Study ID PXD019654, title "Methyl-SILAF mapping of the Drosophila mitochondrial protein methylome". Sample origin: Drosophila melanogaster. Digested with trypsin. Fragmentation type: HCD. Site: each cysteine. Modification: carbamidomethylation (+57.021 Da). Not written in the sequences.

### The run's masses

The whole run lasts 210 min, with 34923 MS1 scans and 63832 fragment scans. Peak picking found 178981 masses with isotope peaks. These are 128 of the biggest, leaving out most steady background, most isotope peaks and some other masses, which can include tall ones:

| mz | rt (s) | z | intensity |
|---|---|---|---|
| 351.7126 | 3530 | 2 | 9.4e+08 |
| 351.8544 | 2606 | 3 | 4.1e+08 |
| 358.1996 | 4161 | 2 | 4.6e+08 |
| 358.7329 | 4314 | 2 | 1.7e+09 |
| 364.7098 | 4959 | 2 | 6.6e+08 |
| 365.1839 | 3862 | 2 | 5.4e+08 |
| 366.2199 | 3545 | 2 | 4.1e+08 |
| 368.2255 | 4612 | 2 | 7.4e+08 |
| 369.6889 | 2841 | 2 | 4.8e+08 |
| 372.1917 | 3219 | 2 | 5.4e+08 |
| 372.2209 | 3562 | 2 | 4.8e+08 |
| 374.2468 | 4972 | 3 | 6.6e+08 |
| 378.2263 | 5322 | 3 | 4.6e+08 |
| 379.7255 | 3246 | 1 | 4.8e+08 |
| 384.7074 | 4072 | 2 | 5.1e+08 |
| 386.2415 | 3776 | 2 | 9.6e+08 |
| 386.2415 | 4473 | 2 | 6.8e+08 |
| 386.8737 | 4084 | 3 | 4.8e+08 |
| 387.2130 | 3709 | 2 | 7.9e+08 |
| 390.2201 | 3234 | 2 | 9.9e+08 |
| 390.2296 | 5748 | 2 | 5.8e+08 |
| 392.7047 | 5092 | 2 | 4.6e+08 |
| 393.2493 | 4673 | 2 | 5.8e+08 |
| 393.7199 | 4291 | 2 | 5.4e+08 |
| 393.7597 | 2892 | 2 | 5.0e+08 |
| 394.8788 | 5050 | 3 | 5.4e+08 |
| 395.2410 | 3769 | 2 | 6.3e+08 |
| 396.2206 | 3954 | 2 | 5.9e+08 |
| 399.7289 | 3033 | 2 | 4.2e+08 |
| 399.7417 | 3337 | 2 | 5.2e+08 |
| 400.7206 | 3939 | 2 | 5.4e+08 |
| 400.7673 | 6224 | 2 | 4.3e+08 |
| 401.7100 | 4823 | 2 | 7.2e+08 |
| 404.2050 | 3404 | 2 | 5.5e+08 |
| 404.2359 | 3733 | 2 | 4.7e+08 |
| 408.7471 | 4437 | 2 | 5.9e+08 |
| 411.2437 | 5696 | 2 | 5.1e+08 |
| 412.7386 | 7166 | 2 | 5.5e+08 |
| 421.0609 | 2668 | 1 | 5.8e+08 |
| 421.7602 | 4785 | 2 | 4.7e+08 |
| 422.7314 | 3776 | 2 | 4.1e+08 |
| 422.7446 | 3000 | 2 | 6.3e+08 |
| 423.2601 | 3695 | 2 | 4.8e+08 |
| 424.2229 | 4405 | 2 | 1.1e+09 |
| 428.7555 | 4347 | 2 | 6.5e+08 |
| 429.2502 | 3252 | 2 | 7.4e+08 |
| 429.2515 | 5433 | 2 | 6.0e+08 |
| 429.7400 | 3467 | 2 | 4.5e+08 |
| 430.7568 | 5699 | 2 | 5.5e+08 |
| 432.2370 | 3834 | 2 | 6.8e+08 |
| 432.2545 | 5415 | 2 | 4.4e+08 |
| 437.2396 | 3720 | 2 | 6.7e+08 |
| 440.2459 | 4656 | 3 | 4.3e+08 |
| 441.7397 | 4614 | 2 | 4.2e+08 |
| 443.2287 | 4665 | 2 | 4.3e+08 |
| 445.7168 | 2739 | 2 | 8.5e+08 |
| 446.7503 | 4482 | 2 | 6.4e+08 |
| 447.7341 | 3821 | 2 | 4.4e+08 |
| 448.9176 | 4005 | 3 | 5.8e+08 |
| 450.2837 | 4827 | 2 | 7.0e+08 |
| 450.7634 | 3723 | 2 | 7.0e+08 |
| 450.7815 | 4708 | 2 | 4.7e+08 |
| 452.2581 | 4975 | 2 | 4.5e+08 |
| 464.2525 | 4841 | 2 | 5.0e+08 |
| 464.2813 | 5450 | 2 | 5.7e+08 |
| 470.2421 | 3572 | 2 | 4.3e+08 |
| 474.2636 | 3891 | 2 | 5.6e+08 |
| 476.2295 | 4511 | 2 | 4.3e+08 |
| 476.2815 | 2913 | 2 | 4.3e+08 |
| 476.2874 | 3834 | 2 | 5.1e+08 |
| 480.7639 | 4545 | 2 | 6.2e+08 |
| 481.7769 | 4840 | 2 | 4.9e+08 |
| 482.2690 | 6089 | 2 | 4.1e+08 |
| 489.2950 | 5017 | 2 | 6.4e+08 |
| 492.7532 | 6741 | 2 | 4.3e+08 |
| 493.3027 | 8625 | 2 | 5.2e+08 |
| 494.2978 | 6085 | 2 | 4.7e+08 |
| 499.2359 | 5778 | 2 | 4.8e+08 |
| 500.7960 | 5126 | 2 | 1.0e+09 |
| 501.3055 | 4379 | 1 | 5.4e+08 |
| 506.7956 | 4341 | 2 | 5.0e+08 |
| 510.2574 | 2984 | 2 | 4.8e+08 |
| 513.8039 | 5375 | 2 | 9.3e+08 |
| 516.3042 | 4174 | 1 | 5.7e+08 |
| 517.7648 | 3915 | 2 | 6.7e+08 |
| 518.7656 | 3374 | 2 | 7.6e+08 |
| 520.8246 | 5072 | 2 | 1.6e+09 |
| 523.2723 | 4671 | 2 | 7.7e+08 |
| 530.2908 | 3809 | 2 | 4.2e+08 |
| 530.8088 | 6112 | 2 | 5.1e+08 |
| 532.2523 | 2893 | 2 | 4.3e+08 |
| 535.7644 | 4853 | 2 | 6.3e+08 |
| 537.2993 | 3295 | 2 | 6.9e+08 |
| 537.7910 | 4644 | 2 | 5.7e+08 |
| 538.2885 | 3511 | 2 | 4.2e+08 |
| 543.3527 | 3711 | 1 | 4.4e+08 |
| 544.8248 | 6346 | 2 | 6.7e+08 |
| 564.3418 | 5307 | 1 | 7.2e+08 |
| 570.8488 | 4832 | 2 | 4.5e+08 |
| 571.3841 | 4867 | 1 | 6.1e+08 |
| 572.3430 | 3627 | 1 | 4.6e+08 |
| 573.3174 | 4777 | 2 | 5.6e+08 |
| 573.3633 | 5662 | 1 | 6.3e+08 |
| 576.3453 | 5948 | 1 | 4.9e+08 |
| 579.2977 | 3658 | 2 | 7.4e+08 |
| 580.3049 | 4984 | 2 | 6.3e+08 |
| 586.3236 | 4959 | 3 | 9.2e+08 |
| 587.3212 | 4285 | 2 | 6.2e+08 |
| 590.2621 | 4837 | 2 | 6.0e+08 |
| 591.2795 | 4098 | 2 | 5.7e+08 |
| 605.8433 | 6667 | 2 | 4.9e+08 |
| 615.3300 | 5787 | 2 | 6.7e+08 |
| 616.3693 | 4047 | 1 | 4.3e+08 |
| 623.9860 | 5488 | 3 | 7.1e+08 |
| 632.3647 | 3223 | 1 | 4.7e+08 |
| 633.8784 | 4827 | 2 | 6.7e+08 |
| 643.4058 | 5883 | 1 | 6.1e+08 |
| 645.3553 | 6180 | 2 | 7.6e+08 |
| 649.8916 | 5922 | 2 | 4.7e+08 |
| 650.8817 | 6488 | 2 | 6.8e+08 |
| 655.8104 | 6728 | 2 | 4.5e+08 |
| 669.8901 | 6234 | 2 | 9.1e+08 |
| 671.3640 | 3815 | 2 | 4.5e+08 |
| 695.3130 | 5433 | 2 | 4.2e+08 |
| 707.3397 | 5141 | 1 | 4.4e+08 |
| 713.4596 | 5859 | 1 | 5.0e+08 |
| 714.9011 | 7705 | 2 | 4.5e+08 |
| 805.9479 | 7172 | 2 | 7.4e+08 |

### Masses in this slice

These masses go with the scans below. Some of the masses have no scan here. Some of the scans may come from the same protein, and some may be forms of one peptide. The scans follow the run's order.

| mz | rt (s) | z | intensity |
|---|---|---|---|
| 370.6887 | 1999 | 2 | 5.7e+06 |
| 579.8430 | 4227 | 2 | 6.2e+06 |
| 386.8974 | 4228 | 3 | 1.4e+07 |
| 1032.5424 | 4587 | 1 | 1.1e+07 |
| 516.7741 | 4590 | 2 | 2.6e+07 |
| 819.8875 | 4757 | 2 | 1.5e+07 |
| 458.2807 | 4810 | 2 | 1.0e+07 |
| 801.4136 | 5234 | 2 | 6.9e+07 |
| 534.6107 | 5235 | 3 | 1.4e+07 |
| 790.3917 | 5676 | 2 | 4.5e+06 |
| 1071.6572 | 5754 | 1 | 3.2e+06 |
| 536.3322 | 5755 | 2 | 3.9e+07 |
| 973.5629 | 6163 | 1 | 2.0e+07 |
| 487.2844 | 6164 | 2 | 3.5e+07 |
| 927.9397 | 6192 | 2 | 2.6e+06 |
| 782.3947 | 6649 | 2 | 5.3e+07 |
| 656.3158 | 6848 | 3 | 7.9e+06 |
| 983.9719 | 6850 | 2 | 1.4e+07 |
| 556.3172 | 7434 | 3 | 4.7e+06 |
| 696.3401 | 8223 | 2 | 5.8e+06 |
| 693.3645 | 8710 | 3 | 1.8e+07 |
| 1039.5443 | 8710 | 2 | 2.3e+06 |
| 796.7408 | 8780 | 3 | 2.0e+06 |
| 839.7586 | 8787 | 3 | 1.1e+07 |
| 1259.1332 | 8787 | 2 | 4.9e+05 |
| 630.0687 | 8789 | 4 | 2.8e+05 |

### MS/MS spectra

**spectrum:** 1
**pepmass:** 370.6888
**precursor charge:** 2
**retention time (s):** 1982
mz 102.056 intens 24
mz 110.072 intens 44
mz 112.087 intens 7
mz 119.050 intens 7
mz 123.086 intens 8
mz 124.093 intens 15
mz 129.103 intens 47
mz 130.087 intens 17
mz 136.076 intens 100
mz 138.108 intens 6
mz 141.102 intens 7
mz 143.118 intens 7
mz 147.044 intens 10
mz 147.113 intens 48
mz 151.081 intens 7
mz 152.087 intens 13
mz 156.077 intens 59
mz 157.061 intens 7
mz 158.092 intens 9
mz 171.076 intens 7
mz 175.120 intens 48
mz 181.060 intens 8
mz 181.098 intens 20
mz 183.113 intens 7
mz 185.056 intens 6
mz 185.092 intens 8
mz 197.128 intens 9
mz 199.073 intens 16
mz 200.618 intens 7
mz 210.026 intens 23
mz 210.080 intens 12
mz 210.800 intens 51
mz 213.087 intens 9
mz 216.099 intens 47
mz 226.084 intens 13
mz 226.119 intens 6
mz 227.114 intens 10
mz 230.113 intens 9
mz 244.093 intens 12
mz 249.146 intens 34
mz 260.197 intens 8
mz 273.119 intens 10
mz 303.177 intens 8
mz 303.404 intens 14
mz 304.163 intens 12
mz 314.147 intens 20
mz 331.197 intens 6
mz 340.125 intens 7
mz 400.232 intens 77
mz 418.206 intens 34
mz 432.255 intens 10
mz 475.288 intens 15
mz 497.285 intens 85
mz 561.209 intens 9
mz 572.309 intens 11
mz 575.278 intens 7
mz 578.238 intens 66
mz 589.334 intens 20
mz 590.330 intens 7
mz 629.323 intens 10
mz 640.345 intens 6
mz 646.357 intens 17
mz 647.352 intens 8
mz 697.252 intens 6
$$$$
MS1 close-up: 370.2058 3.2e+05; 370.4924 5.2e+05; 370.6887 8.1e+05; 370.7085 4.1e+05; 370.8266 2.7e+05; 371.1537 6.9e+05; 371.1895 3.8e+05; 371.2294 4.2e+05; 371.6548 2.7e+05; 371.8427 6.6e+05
Sequence: NEPPGAR
Reliability: probable
From: ATP synthase subunit beta, mitochondrial (ATPsynbeta, Q05825)
Fragment annotation: {"102.06": "immonium E", "112.09": "immonium R-NH3", "158.09": "y1-NH3", "175.12": "y1", "200.62": "y4 2+", "216.10": "a2", "226.08": "b2-H2O", "226.12": "int PGA", "244.09": "b2", "249.15": "y5 2+", "303.18": "y3", "400.23": "y4", "497.29": "y5"}

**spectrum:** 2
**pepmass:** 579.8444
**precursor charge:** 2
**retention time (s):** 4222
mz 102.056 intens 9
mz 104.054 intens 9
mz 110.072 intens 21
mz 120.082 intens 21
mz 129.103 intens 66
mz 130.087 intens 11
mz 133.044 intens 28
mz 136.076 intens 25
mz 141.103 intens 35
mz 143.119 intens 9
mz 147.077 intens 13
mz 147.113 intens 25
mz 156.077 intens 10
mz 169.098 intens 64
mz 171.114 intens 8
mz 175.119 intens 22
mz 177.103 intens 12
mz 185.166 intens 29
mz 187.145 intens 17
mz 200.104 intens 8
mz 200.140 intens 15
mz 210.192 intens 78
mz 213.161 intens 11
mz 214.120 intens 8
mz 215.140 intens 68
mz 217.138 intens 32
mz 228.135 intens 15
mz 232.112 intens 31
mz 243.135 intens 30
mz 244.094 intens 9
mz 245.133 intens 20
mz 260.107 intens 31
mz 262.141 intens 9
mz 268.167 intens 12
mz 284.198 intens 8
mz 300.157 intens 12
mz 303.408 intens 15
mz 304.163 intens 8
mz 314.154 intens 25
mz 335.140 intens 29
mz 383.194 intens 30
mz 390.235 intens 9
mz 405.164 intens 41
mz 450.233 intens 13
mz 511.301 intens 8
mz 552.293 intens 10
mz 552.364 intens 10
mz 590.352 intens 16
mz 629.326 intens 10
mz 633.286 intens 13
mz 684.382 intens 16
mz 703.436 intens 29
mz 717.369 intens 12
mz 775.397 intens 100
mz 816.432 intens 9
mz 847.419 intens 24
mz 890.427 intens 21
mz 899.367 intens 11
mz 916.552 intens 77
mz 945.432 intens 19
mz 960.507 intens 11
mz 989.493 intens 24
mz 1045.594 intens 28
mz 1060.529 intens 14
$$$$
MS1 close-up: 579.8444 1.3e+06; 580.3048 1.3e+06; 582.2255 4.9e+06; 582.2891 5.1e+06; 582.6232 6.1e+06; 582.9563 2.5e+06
Sequence: IEGGVISLKDK
Reliability: confident
From: ATP synthase subunit beta, mitochondrial (ATPsynbeta, Q05825)
Fragment annotation: {"102.06": "immonium E", "129.10": "y1-H2O", "130.09": "y1-NH3", "147.11": "y1", "214.12": "int GGV", "215.14": "a2", "243.14": "b2", "244.09": "int EGG", "262.14": "y2", "300.16": "b3", "390.24": "y3", "590.35": "y5", "703.44": "y6", "916.55": "y9", "1045.59": "y10"}

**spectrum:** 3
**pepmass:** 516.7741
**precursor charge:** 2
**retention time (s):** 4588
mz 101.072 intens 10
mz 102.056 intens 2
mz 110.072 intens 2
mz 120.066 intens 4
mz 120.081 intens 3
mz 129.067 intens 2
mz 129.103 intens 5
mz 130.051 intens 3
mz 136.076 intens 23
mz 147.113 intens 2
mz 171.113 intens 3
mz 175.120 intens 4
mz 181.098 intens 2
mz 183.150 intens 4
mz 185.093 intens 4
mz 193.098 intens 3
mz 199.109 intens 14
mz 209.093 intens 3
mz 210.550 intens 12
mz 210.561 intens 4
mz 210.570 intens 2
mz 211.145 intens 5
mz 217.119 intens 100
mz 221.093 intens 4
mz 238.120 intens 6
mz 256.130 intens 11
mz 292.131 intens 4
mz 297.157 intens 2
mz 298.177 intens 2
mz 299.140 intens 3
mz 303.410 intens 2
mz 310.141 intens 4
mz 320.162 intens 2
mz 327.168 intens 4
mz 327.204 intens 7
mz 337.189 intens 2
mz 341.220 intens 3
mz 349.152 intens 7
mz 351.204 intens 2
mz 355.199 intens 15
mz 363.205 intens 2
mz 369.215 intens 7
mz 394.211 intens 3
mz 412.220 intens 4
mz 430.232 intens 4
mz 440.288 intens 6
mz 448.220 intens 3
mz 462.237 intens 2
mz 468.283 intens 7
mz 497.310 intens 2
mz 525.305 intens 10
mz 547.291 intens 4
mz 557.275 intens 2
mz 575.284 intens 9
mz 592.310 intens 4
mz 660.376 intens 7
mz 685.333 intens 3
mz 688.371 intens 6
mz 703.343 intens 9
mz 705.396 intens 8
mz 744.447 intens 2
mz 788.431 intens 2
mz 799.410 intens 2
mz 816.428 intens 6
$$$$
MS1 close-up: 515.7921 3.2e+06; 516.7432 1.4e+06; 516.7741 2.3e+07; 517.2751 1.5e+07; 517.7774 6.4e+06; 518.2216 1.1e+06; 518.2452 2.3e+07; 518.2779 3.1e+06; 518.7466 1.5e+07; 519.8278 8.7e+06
Sequence: IPSAVGYQPT
Reliability: confident
From: ATP synthase subunit beta, mitochondrial (ATPsynbeta, Q05825)
Fragment annotation: {"101.07": "immonium Q", "102.06": "y1-H2O", "120.07": "y1", "136.08": "immonium Y", "171.11": "int AV", "183.15": "a2", "185.09": "int PS", "193.10": "int GY-CO", "199.11": "y2-H2O", "211.15": "b2", "217.12": "y2", "221.09": "int GY", "238.12": "int PSA-H2O", "256.13": "int PSA", "292.13": "int YQ", "298.18": "b3", "320.16": "int VGY", "327.17": "y3-H2O", "341.22": "a4", "349.15": "int GYQ", "351.20": "b4-H2O", "355.20": "int PSAV", "369.22": "b4", "412.22": "int PSAVG", "440.29": "a5", "448.22": "int VGYQ", "468.28": "b5", "497.31": "a6", "525.31": "b6", "575.28": "int PSAVGY", "660.38": "a7", "688.37": "b7", "788.43": "a8", "799.41": "b8-NH3", "816.43": "b8"}

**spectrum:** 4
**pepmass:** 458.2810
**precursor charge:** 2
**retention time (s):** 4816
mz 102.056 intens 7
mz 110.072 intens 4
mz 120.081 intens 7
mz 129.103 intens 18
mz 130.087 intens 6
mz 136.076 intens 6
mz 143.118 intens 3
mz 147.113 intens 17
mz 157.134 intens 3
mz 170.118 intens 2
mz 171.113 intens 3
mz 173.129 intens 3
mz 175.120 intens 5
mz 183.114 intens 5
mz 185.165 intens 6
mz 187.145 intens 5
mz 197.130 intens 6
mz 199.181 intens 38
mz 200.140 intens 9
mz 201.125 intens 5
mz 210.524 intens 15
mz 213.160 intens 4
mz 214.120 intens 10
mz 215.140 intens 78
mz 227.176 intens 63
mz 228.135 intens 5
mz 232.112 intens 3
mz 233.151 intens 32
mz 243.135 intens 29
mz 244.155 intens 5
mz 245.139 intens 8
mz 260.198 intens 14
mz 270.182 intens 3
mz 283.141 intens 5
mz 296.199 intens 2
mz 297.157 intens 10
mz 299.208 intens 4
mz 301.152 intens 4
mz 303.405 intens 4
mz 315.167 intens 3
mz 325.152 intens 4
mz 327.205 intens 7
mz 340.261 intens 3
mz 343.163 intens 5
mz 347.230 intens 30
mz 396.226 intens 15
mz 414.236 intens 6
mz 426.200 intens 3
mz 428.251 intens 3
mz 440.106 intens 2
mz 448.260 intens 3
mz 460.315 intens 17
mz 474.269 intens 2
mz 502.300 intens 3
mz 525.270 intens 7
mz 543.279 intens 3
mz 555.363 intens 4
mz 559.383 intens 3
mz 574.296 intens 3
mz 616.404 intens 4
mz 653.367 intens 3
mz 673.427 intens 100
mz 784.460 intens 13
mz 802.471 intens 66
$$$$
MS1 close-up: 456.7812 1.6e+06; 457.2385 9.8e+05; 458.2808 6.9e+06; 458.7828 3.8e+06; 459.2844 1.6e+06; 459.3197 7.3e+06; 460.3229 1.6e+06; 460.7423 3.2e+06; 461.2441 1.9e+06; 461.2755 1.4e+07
Compared with scan 2, the neutral mass is about 243.13 Da lighter. The peaks in common include scan 2's b2 and y1. Moved by the same mass: scan 2's y5 to 347.23 (y3 here), y6 to 460.32 (y4 here), y9 to 673.43 (y7 here), y10 to 802.47 (y8 here).
Sequence: IEGGVISLK
Reliability: confident
From: ATP synthase subunit beta, mitochondrial (ATPsynbeta, Q05825)
Fragment annotation: {"102.06": "immonium E", "129.10": "y1-H2O", "130.09": "y1-NH3", "147.11": "y1", "173.13": "int IS-CO", "183.11": "int IS-H2O", "185.17": "int VI-CO", "201.13": "int IS", "213.16": "int VI", "214.12": "int GGV", "215.14": "a2", "243.14": "b2", "260.20": "y2", "270.18": "int GVI", "327.21": "int GGVI", "343.16": "int EGGV", "347.23": "y3", "460.32": "y4", "559.38": "y5", "616.40": "y6", "673.43": "y7", "784.46": "y8-H2O", "802.47": "y8"}

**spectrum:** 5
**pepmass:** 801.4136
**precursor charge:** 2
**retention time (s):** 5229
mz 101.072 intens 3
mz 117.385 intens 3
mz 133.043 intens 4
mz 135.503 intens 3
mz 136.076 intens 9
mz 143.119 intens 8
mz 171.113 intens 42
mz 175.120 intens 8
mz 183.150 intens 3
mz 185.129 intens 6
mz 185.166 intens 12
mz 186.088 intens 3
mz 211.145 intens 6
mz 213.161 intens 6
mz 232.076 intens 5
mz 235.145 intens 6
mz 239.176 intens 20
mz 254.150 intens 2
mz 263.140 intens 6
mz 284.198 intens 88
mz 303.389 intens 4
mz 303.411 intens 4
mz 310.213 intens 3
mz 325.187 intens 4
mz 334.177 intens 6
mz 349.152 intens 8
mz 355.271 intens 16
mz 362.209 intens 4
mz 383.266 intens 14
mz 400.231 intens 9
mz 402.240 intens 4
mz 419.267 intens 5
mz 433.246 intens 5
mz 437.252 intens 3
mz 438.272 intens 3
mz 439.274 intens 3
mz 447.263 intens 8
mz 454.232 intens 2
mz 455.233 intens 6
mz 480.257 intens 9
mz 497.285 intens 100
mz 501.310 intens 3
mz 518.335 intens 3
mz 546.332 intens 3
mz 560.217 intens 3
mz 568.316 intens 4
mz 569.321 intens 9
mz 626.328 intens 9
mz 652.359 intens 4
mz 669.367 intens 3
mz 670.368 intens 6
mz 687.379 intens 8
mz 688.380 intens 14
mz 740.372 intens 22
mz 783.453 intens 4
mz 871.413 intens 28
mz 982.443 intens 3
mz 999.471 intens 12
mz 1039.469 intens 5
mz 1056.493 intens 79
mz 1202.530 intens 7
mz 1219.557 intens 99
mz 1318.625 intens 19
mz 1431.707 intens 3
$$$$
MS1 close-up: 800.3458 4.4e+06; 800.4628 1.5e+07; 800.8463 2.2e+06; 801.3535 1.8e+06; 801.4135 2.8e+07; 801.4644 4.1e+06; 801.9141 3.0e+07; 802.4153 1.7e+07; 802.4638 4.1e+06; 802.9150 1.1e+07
Compared with scan 1, the neutral mass is about 861.45 Da heavier. The peaks in common include that scan's y1, y4 and y5.
Sequence: VALVYGQMNEPPGAR
Reliability: confident
From: ATP synthase subunit beta, mitochondrial (ATPsynbeta, Q05825)
Fragment annotation: {"101.07": "immonium Q", "136.08": "immonium Y", "143.12": "a2", "171.11": "b2", "175.12": "y1", "185.13": "int AL", "185.17": "int LV-CO", "186.09": "int GQ", "213.16": "int LV", "235.15": "int VY-CO", "263.14": "int VY", "284.20": "b3", "349.15": "int YGQ", "355.27": "a4", "383.27": "b4", "400.23": "y4", "433.25": "int LVYG", "447.26": "int ALVY", "480.26": "y5-NH3", "497.29": "y5", "518.34": "a5", "546.33": "b5", "626.33": "y6", "740.37": "y7", "871.41": "y8", "982.44": "y9-NH3", "999.47": "y9", "1039.47": "y10-NH3", "1056.49": "y10", "1202.53": "y11-NH3", "1219.56": "y11", "1318.63": "y12", "1431.71": "y13"}

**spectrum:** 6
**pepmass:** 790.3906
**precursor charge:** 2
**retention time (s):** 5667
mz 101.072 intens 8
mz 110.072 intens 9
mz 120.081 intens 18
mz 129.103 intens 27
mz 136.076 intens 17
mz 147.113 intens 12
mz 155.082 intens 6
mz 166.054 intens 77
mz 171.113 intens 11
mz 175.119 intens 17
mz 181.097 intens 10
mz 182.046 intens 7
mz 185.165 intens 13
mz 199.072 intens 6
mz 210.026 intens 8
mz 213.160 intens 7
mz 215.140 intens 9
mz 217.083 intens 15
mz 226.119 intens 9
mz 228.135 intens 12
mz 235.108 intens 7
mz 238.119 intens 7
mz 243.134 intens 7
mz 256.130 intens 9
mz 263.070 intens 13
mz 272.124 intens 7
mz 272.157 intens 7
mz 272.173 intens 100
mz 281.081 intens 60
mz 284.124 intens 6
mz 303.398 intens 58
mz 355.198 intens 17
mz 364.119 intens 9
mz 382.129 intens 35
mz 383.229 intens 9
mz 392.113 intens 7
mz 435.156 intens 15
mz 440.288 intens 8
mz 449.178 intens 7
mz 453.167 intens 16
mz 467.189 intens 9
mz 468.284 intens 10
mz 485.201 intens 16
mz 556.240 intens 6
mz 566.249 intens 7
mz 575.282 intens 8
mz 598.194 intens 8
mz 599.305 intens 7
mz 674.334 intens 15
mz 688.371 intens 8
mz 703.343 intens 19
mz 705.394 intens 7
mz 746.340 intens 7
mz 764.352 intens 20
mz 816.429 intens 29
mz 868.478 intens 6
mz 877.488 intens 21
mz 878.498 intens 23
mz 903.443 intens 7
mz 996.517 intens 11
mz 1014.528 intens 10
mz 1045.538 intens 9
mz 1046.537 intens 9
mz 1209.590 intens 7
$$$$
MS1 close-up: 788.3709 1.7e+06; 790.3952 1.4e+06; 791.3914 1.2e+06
Against scan 3, the neutral mass is about 547.23 Da heavier. Shared peaks include that scan's b5, b7 and b8. Moved by the same mass: that scan's y2 to 764.35 (y7 here).
Sequence: IPSAVGYQPTLATDM[Oxidation]
Reliability: confident
From: ATP synthase subunit beta, mitochondrial (ATPsynbeta, Q05825)
Fragment annotation: {"101.07": "immonium Q", "136.08": "immonium Y", "166.05": "y1", "217.08": "y2-CH4SO", "228.14": "int AVG", "238.12": "int PSA-H2O", "256.13": "int PSA", "263.07": "y2-H2O", "281.08": "y2", "355.20": "int PSAV", "364.12": "y3-H2O", "382.13": "y3", "383.23": "int PTLA", "435.16": "y4-H2O", "440.29": "a5", "453.17": "y4", "468.28": "b5", "566.25": "y5", "575.28": "int PSAVGY", "599.31": "int PTLATD", "688.37": "b7", "746.34": "y7-H2O", "764.35": "y7", "816.43": "b8", "996.52": "b10-H2O", "1014.53": "b10"}

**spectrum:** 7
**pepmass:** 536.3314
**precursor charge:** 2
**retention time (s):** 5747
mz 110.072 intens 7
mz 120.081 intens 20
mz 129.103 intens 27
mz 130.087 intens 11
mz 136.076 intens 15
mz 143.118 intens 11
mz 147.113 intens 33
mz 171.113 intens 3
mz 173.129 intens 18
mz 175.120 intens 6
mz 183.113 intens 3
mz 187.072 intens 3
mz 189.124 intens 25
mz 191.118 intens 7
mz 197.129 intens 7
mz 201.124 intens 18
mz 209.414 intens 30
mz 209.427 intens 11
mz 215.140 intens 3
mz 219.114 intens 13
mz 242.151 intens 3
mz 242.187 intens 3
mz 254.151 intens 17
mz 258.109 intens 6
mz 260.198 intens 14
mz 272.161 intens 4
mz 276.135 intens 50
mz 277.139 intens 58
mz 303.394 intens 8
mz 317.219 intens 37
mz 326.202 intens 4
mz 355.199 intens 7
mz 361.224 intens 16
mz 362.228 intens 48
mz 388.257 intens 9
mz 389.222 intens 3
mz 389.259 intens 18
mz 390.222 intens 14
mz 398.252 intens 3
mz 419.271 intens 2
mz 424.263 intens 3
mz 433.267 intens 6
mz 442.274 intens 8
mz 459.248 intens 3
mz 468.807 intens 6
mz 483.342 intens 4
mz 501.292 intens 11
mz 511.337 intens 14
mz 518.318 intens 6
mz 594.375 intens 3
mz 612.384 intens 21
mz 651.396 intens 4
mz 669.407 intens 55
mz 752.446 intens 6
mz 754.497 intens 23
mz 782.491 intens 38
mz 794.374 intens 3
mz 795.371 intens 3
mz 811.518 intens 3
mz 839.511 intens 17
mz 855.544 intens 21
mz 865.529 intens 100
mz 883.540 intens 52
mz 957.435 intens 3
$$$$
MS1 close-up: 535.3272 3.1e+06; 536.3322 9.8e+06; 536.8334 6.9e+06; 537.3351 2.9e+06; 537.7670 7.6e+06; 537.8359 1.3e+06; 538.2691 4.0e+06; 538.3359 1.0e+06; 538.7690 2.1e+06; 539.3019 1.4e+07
Sequence: ARVALTGLTVA
Reliability: confident
From: ATP synthase subunit beta, mitochondrial (ATPsynbeta, Q05825)
Fragment annotation: {"171.11": "y2-H2O", "189.12": "y2", "272.16": "y3-H2O", "326.20": "b7-H2O 2+", "398.25": "b4", "433.27": "b9-H2O 2+", "442.27": "b9 2+", "483.34": "a5", "511.34": "b5", "594.38": "b6-H2O", "612.38": "b6", "651.40": "b7-H2O", "669.41": "b7", "754.50": "a8", "782.49": "b8", "855.54": "a9", "865.53": "b9-H2O", "883.54": "b9"}

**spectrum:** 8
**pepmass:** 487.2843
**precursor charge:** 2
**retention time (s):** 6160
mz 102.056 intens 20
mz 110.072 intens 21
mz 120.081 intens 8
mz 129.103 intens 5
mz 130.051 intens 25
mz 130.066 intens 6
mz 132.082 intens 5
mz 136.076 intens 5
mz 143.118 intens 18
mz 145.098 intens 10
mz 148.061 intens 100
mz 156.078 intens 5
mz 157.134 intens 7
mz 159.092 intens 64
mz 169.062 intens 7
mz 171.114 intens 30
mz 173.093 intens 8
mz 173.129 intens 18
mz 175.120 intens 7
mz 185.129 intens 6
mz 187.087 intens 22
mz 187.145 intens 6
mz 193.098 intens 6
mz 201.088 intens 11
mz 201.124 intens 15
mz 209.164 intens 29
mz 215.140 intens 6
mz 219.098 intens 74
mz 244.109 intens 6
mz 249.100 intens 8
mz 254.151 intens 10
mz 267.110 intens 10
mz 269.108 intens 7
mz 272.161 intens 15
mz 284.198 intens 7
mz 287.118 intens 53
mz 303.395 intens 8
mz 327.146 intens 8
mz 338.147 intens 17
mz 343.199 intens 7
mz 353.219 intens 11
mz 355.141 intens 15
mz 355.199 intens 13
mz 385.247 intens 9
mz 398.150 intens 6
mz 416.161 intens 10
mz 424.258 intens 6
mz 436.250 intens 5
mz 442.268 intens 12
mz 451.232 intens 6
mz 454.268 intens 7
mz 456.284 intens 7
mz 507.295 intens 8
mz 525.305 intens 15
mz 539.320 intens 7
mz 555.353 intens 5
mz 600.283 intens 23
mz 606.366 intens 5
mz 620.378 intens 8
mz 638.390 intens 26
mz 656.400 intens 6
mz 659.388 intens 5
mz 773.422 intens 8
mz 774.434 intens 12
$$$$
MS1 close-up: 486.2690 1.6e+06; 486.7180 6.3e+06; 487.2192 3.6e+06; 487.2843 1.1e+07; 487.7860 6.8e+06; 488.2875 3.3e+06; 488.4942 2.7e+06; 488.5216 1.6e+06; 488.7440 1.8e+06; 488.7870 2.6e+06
Sequence: VALTGLTVAE
Reliability: confident
From: ATP synthase subunit beta, mitochondrial (ATPsynbeta, Q05825)
Fragment annotation: {"102.06": "immonium E", "130.05": "y1-H2O", "143.12": "a2", "148.06": "y1", "171.11": "b2", "201.09": "y2-H2O", "219.10": "y2", "254.15": "int LTG-H2O", "272.16": "int LTG", "284.20": "b3", "343.20": "int ALTG", "385.25": "b4", "424.26": "b5-H2O", "442.27": "b5", "555.35": "b6", "638.39": "b7-H2O", "656.40": "b7"}

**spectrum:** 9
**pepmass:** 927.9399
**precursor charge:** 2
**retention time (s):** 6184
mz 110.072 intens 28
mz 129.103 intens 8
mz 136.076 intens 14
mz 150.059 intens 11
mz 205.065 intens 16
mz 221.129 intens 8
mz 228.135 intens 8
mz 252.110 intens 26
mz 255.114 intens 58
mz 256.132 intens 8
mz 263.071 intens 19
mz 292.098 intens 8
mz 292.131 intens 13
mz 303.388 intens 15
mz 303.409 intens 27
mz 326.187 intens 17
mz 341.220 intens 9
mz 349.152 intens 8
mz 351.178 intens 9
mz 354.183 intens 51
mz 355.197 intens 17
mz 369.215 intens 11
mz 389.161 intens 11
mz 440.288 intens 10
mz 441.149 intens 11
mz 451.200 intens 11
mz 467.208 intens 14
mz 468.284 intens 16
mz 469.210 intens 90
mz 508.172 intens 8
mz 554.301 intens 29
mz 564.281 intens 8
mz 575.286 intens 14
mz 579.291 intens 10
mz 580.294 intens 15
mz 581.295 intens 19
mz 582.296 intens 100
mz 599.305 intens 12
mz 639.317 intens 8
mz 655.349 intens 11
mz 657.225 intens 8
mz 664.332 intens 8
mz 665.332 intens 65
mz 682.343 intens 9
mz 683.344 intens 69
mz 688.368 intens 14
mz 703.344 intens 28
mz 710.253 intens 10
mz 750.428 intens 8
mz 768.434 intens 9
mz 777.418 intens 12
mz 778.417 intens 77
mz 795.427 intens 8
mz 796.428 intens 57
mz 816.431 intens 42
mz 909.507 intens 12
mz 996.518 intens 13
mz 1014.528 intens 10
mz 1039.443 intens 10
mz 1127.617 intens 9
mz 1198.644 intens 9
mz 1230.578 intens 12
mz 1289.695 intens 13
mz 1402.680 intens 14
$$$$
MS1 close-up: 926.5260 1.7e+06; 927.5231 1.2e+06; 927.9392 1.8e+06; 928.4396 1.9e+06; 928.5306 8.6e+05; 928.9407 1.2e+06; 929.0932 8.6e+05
Against scan 6, the neutral mass is about 275.10 Da heavier. Shared peaks include scan 6's b5, b7, b8 and b10. Moved by the same mass: that scan's y1 to 441.15 (y4 here), y3 to 657.23 (y6 here), y7 to 1039.44 (y10 here).
Sequence: IPSAVGYQPTLATDM[Oxidation]GSM
Reliability: probable
From: ATP synthase subunit beta, mitochondrial (ATPsynbeta, Q05825)
Fragment annotation: {"136.08": "immonium Y", "150.06": "y1", "341.22": "a4", "369.22": "b4", "440.29": "a5", "441.15": "y4", "468.28": "b5", "657.23": "y6", "688.37": "b7", "710.25": "y7-H2O", "816.43": "b8", "996.52": "b10-H2O", "1014.53": "b10", "1039.44": "y10", "1127.62": "b11", "1198.64": "b12"}

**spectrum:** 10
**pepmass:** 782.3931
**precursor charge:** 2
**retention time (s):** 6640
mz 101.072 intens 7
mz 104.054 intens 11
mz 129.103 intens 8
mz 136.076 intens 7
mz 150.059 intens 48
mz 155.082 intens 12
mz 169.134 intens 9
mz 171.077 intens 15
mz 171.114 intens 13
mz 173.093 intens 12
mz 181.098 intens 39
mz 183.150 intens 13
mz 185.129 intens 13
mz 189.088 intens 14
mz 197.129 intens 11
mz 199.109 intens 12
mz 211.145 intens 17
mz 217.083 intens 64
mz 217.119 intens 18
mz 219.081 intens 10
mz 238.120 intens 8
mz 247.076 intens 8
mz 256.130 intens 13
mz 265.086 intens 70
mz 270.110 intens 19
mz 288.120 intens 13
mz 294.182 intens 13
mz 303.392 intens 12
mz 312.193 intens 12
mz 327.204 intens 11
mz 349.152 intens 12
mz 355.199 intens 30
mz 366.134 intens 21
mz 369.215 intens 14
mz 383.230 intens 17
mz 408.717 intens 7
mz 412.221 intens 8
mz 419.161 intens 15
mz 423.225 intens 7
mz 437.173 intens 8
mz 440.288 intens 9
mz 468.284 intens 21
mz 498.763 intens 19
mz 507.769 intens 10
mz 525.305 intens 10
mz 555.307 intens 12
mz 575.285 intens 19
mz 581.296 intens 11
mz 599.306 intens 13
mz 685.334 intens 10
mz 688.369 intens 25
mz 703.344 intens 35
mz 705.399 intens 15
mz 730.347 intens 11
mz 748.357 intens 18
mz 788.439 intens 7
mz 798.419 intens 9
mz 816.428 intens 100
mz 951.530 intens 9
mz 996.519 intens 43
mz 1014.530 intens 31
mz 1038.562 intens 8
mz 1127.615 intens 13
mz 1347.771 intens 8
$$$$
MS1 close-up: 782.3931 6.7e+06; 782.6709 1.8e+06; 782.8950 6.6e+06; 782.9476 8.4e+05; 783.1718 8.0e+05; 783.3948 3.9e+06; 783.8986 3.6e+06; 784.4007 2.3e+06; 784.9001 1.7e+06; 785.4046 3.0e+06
Compared with scan 6, the neutral mass is about 15.99 Da lighter. Shared peaks include scan 6's b5, b7, b8 and b10. Shifted by that mass: that scan's y1 to 150.06, y2 to 265.09, y3 to 366.13, y4 to 437.17, y7 to 748.36.
Sequence: IPSAVGYQPTLATDM
Reliability: confident
From: ATP synthase subunit beta, mitochondrial (ATPsynbeta, Q05825)
Fragment annotation: {"101.07": "immonium Q", "104.05": "immonium M", "136.08": "immonium Y", "150.06": "y1", "155.08": "int AT-H2O", "171.11": "int AV", "173.09": "int AT", "181.10": "int PT-H2O", "183.15": "a2", "185.13": "int LA", "189.09": "int TD-CO", "199.11": "int PT", "211.15": "b2", "217.08": "int TD", "238.12": "int PSA-H2O", "247.08": "y2-H2O", "256.13": "int PSA", "265.09": "y2", "270.11": "int ATD-H2O", "288.12": "int ATD", "294.18": "int PTL-H2O", "312.19": "int PTL", "349.15": "int GYQ", "355.20": "int PSAV", "366.13": "y3", "369.22": "b4", "383.23": "int PTLA", "412.22": "int PSAVG", "419.16": "y4-H2O", "437.17": "y4", "440.29": "a5", "468.28": "b5", "525.31": "b6", "575.29": "int PSAVGY", "599.31": "int PTLATD", "688.37": "b7", "730.35": "y7-H2O", "748.36": "y7", "788.44": "a8", "798.42": "b8-H2O", "816.43": "b8", "996.52": "b10-H2O", "1014.53": "b10", "1127.62": "b11"}

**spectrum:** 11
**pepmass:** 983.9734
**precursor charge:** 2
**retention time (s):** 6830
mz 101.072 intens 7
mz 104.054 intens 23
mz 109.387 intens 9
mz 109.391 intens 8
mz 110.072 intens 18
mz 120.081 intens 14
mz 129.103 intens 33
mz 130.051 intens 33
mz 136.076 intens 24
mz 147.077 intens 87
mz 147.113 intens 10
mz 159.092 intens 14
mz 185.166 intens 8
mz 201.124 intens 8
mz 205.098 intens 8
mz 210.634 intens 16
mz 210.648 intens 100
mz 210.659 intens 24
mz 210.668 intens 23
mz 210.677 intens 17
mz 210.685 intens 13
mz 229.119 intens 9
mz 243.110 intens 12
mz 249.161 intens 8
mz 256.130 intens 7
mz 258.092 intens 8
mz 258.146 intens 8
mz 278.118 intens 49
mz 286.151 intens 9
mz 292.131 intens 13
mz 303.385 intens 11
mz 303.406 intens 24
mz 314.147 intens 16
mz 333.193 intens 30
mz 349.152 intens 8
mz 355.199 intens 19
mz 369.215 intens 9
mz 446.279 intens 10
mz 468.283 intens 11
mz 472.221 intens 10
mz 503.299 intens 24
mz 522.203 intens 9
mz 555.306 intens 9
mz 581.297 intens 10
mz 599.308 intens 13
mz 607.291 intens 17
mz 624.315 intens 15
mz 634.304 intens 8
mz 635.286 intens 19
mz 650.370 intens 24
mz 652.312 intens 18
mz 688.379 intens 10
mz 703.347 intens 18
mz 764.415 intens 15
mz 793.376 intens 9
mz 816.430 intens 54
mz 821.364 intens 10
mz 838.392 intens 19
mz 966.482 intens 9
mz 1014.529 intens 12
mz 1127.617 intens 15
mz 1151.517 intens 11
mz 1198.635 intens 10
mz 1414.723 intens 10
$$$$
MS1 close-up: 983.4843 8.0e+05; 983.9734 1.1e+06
Against scan 10, the neutral mass is about 403.16 Da heavier. The peaks in common include scan 10's b4, b5, b8, b10 and b11. Shifted by that mass: that scan's y7 to 1151.52 (y11 here).
Sequence: IPSAVGYQPTLATDMGSMQ
Reliability: confident
From: ATP synthase subunit beta, mitochondrial (ATPsynbeta, Q05825)
Fragment annotation: {"101.07": "immonium Q", "104.05": "immonium M", "130.05": "y1-NH3", "136.08": "immonium Y", "147.08": "y1", "256.13": "int PSA", "258.15": "int SAV", "278.12": "y2", "349.15": "int GYQ", "355.20": "int PSAV", "369.22": "b4", "468.28": "b5", "599.31": "int PTLATD", "816.43": "b8", "1014.53": "b10", "1127.62": "b11", "1151.52": "y11", "1414.72": "b14"}

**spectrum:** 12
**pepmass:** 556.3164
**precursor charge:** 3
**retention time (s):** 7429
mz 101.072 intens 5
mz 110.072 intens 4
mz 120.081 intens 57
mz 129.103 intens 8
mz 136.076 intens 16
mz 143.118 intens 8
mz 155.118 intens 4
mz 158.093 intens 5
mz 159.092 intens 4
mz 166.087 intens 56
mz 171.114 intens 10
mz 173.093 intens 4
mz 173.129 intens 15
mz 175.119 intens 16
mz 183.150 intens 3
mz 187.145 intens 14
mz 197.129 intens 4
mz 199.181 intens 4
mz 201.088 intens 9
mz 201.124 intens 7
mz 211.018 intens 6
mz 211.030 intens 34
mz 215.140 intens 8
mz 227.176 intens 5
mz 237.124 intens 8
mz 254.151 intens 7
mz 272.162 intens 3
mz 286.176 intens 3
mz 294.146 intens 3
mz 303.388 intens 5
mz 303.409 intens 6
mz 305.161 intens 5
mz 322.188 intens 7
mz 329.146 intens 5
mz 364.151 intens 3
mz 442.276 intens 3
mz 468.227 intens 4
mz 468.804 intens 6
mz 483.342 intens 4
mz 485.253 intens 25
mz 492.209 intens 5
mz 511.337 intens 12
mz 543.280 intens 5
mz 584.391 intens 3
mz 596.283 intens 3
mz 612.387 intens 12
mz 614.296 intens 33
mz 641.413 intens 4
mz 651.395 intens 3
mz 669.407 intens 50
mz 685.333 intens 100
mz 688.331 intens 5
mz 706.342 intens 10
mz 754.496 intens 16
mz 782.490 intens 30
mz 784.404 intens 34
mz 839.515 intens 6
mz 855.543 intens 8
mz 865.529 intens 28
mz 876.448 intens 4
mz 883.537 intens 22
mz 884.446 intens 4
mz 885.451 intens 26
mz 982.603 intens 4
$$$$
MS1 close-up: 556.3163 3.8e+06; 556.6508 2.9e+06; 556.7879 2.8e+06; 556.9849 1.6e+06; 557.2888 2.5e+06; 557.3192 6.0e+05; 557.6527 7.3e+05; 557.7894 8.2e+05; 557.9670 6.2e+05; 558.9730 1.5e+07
Relative to scan 7, the neutral mass is about 595.28 Da heavier. The peaks in common include scan 7's b5, b6, b7, b8, b9 and b9 2+. Moved by the same mass: that scan's y2 to 784.40 (y6 here).
Sequence: ARVALTGLTVAEYFR
Reliability: confident
From: ATP synthase subunit beta, mitochondrial (ATPsynbeta, Q05825)
Fragment annotation: {"120.08": "immonium F", "136.08": "immonium Y", "143.12": "int VA-CO", "158.09": "y1-NH3", "171.11": "int VA", "173.09": "int AE-CO", "173.13": "int TV-CO", "175.12": "y1", "187.15": "int LT-CO", "197.13": "int LT-H2O", "201.09": "int AE", "201.12": "int TV", "215.14": "int LT", "254.15": "int LTG-H2O", "272.16": "int LTG", "286.18": "int ALT", "305.16": "y2-NH3", "322.19": "y2", "364.15": "int AEY", "442.28": "b9 2+", "468.23": "y3-NH3", "483.34": "a5", "485.25": "y3", "511.34": "b5", "584.39": "a6", "596.28": "y4-H2O", "612.39": "b6", "614.30": "y4", "641.41": "a7", "651.40": "b7-H2O", "669.41": "b7", "685.33": "y5", "754.50": "a8", "782.49": "b8", "784.40": "y6", "855.54": "a9", "865.53": "b9-H2O", "883.54": "b9", "885.45": "y7", "982.60": "b10"}

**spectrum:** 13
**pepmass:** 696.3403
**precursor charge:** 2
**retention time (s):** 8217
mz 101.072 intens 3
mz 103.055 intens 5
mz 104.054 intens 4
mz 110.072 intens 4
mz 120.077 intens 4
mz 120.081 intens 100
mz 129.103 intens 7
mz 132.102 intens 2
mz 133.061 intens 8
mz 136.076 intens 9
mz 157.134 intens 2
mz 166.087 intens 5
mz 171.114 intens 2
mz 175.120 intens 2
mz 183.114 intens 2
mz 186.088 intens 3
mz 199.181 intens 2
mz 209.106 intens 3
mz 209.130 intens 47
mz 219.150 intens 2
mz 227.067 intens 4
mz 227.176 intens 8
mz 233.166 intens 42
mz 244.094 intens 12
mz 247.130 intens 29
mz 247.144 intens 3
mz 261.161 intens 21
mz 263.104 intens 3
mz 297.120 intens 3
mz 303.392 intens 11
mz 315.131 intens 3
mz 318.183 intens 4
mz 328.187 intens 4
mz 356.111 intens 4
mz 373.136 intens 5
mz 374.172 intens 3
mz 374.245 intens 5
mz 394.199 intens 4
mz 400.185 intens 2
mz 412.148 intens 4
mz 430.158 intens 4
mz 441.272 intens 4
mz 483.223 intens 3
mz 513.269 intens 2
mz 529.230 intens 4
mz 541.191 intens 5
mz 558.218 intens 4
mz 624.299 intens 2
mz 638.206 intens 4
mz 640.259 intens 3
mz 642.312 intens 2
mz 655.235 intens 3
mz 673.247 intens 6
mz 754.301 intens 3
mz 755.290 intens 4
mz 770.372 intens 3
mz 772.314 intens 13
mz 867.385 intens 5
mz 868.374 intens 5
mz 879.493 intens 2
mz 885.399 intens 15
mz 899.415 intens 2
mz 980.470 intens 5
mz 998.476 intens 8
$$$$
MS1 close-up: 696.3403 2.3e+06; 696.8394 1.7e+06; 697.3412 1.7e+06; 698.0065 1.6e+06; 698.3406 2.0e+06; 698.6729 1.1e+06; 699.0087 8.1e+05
Sequence: DQEGQDVLLFID
Reliability: confident
From: ATP synthase subunit beta, mitochondrial (ATPsynbeta, Q05825)
Fragment annotation: {"101.07": "immonium Q", "120.08": "immonium F", "186.09": "int GQ", "199.18": "int LL-CO", "227.07": "b2-NH3", "227.18": "int LL", "233.17": "int LF-CO", "244.09": "b2", "247.13": "y2", "261.16": "int LF", "297.12": "int QEG-H2O", "315.13": "int QEG", "328.19": "int DVL", "356.11": "b3-NH3", "373.14": "b3", "374.25": "int LLF", "394.20": "y3", "400.19": "int GQDV", "412.15": "b4-H2O", "430.16": "b4", "441.27": "int DVLL", "541.19": "b5-NH3", "558.22": "b5", "655.24": "b6-H2O", "673.25": "b6", "754.30": "b7-H2O", "755.29": "b7-NH3", "772.31": "b7", "867.39": "b8-H2O", "868.37": "b8-NH3", "885.40": "b8", "980.47": "b9-H2O", "998.48": "b9"}

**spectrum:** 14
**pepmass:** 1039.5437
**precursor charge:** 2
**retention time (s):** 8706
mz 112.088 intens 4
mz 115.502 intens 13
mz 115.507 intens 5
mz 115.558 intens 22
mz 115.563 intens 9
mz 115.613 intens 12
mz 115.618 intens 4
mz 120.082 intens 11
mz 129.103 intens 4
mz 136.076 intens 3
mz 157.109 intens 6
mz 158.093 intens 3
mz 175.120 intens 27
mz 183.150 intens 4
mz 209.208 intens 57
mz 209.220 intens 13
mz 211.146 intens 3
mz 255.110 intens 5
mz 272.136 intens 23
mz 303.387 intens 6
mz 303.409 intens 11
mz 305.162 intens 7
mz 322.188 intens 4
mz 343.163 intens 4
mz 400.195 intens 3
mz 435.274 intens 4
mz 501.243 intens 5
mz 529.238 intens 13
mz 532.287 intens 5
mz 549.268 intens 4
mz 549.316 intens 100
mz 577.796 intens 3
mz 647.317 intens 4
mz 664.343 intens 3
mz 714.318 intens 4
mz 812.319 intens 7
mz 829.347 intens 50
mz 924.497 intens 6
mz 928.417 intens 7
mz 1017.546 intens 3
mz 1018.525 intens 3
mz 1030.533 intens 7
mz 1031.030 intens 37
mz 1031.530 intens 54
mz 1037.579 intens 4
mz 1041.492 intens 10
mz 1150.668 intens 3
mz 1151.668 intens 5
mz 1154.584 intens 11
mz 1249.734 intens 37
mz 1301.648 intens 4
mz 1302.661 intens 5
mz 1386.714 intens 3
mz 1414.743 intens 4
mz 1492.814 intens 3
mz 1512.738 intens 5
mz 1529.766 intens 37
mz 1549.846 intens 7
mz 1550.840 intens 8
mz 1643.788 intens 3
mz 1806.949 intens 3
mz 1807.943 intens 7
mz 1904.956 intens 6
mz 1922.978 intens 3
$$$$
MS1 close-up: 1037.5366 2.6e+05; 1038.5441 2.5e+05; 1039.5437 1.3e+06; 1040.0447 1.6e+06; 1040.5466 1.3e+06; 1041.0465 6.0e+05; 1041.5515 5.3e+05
Sequence: RDQEGQDVLLFIDNIFR
Reliability: confident
From: ATP synthase subunit beta, mitochondrial (ATPsynbeta, Q05825)
Fragment annotation: {"112.09": "immonium R-NH3", "120.08": "immonium F", "157.11": "y1-H2O", "158.09": "y1-NH3", "175.12": "y1", "255.11": "b2-NH3", "272.14": "b2", "305.16": "y2-NH3", "322.19": "y2", "343.16": "int QDV", "400.20": "b3", "435.27": "y3", "501.24": "a4", "529.24": "b4", "532.29": "y4-NH3", "549.32": "y4", "577.80": "b10 2+", "647.32": "y5-NH3", "664.34": "y5", "714.32": "b6", "812.32": "b7-NH3", "829.35": "b7", "924.50": "y7", "928.42": "b8", "1030.53": "precursor-H2O 2+", "1031.03": "precursor-NH3 2+", "1031.53": "precursor-NH3 2+ 13C", "1037.58": "y8", "1041.49": "b9", "1150.67": "y9", "1154.58": "b10", "1249.73": "y10", "1301.65": "b11", "1302.66": "b11 13C", "1414.74": "b12", "1492.81": "y12", "1512.74": "b13-NH3", "1529.77": "b13", "1549.85": "y13", "1550.84": "y13 13C", "1806.95": "y15", "1904.96": "y16-NH3"}

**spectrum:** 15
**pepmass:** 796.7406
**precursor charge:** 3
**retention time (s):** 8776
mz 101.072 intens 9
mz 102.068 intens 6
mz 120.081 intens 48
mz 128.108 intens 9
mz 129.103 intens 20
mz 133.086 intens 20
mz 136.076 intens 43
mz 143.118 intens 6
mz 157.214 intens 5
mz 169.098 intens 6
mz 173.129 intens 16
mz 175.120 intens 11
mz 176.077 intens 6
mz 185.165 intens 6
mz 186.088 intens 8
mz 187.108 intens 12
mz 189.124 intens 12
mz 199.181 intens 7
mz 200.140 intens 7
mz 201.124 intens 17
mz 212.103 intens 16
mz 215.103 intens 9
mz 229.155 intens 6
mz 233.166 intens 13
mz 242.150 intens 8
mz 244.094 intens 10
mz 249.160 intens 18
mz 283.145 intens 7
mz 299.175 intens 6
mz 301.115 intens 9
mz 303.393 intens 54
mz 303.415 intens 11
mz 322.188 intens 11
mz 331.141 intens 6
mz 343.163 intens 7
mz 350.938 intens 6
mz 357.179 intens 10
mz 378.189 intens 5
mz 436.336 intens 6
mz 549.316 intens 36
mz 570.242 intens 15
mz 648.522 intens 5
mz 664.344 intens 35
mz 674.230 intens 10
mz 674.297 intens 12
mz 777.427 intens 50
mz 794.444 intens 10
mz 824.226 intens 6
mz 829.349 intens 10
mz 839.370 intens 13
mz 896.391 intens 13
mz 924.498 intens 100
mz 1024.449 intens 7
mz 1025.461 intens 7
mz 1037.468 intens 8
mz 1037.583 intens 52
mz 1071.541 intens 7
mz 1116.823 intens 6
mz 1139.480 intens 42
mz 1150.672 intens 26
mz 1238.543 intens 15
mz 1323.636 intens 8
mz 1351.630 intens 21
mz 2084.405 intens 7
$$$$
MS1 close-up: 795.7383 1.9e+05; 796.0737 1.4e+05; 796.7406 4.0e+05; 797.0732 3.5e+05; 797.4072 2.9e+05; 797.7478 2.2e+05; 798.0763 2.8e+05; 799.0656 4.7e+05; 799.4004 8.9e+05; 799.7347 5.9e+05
Relative to scan 14, this peptide measures about 310.13 Da heavier. Shared peaks include scan 14's y1, y2, y4, y5, y7, y8 and y9. Moved by the same mass: scan 14's b4 to 839.37 (b6 here), b6 to 1024.45 (b8 here), b7 to 1139.48 (b9 here), b8 to 1238.54 (b10 here), b9 to 1351.63 (b11 here).
Sequence: YFRDQEGQDVLLFIDNIFR
Reliability: confident
From: ATP synthase subunit beta, mitochondrial (ATPsynbeta, Q05825)
Fragment annotation: {"101.07": "immonium Q", "120.08": "immonium F", "136.08": "immonium Y", "175.12": "y1", "186.09": "int GQ", "187.11": "int DV-CO", "215.10": "int DV", "244.09": "int DQ", "283.15": "a2", "301.12": "int GQD", "322.19": "y2", "343.16": "int QDV", "549.32": "y4", "570.24": "b9 2+", "664.34": "y5", "777.43": "y6", "839.37": "b6", "896.39": "b7", "924.50": "y7", "1024.45": "b8", "1025.46": "b8 13C", "1037.58": "y8", "1139.48": "b9", "1150.67": "y9", "1238.54": "b10", "1323.64": "a11", "1351.63": "b11"}

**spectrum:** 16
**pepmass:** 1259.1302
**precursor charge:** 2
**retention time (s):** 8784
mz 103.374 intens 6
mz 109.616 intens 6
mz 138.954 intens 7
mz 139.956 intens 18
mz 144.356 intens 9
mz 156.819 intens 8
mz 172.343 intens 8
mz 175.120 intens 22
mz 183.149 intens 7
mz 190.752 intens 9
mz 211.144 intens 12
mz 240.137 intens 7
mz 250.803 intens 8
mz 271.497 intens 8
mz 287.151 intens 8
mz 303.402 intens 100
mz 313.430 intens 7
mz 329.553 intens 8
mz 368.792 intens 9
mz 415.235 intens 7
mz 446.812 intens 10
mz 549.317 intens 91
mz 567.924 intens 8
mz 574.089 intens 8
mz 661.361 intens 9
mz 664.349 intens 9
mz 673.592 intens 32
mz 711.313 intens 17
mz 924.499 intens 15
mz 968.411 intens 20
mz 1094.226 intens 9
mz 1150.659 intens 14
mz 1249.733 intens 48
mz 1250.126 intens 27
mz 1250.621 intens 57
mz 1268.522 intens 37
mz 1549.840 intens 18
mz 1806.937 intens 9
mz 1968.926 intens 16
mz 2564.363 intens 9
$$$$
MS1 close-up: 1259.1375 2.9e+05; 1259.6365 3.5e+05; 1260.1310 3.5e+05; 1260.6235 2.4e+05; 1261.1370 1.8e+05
Compared with scan 15, the neutral mass is about 129.05 Da heavier. The peaks in common include that scan's y1, y4, y5, y7 and y9. Moved by the same mass: scan 15's b6 to 968.41 (b7 here), b9 to 1268.52 (b10 here).
Sequence: EYFRDQEGQDVLLFIDNIFR
Reliability: probable
From: ATP synthase subunit beta, mitochondrial (ATPsynbeta, Q05825)
Fragment annotation: {"175.12": "y1", "549.32": "y4", "664.35": "y5", "711.31": "b5", "924.50": "y7", "968.41": "b7", "1150.66": "y9", "1249.73": "y10", "1250.13": "precursor-H2O 2+", "1250.62": "precursor-NH3 2+", "1268.52": "b10", "1549.84": "y13", "1806.94": "y15", "1968.93": "b16"}

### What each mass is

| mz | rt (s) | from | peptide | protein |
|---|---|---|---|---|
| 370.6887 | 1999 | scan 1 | NEPPGAR | ATPsynbeta |
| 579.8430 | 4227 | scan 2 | IEGGVISLKDK | ATPsynbeta |
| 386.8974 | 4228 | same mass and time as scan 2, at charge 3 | IEGGVISLKDK | ATPsynbeta |
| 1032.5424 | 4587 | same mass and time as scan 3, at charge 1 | IPSAVGYQPT | ATPsynbeta |
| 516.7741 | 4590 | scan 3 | IPSAVGYQPT | ATPsynbeta |
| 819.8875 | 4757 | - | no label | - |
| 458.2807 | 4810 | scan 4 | IEGGVISLK | ATPsynbeta |
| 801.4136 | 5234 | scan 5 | VALVYGQMNEPPGAR | ATPsynbeta |
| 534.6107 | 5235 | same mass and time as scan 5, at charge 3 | VALVYGQMNEPPGAR | ATPsynbeta |
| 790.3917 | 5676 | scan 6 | IPSAVGYQPTLATDM[Oxidation] | ATPsynbeta |
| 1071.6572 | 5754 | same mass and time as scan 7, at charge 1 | ARVALTGLTVA | ATPsynbeta |
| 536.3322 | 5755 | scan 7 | ARVALTGLTVA | ATPsynbeta |
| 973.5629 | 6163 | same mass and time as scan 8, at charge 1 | VALTGLTVAE | ATPsynbeta |
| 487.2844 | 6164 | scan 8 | VALTGLTVAE | ATPsynbeta |
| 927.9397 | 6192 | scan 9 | IPSAVGYQPTLATDM[Oxidation]GSM | ATPsynbeta |
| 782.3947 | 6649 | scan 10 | IPSAVGYQPTLATDM | ATPsynbeta |
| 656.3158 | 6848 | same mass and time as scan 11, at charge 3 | IPSAVGYQPTLATDMGSMQ | ATPsynbeta |
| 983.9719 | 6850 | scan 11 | IPSAVGYQPTLATDMGSMQ | ATPsynbeta |
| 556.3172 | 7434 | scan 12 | ARVALTGLTVAEYFR | ATPsynbeta |
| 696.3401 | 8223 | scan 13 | DQEGQDVLLFID | ATPsynbeta |
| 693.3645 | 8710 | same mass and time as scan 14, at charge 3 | RDQEGQDVLLFIDNIFR | ATPsynbeta |
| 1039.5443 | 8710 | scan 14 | RDQEGQDVLLFIDNIFR | ATPsynbeta |
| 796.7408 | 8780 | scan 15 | YFRDQEGQDVLLFIDNIFR | ATPsynbeta |
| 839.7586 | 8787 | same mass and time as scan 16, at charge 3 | EYFRDQEGQDVLLFIDNIFR | ATPsynbeta |
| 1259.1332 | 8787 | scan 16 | EYFRDQEGQDVLLFIDNIFR | ATPsynbeta |
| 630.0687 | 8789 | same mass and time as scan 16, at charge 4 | EYFRDQEGQDVLLFIDNIFR | ATPsynbeta |

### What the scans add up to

- Scans 1, 2, 3, 4, 5, 6, 7, 8, 9, 10, 11, 12, 13, 14, 15 and 16: 15 peptides of ATP synthase subunit beta, mitochondrial (ATPsynbeta, Q05825). These scans cover residues 228-238, 242-287 and 302-320 of its 505 residues.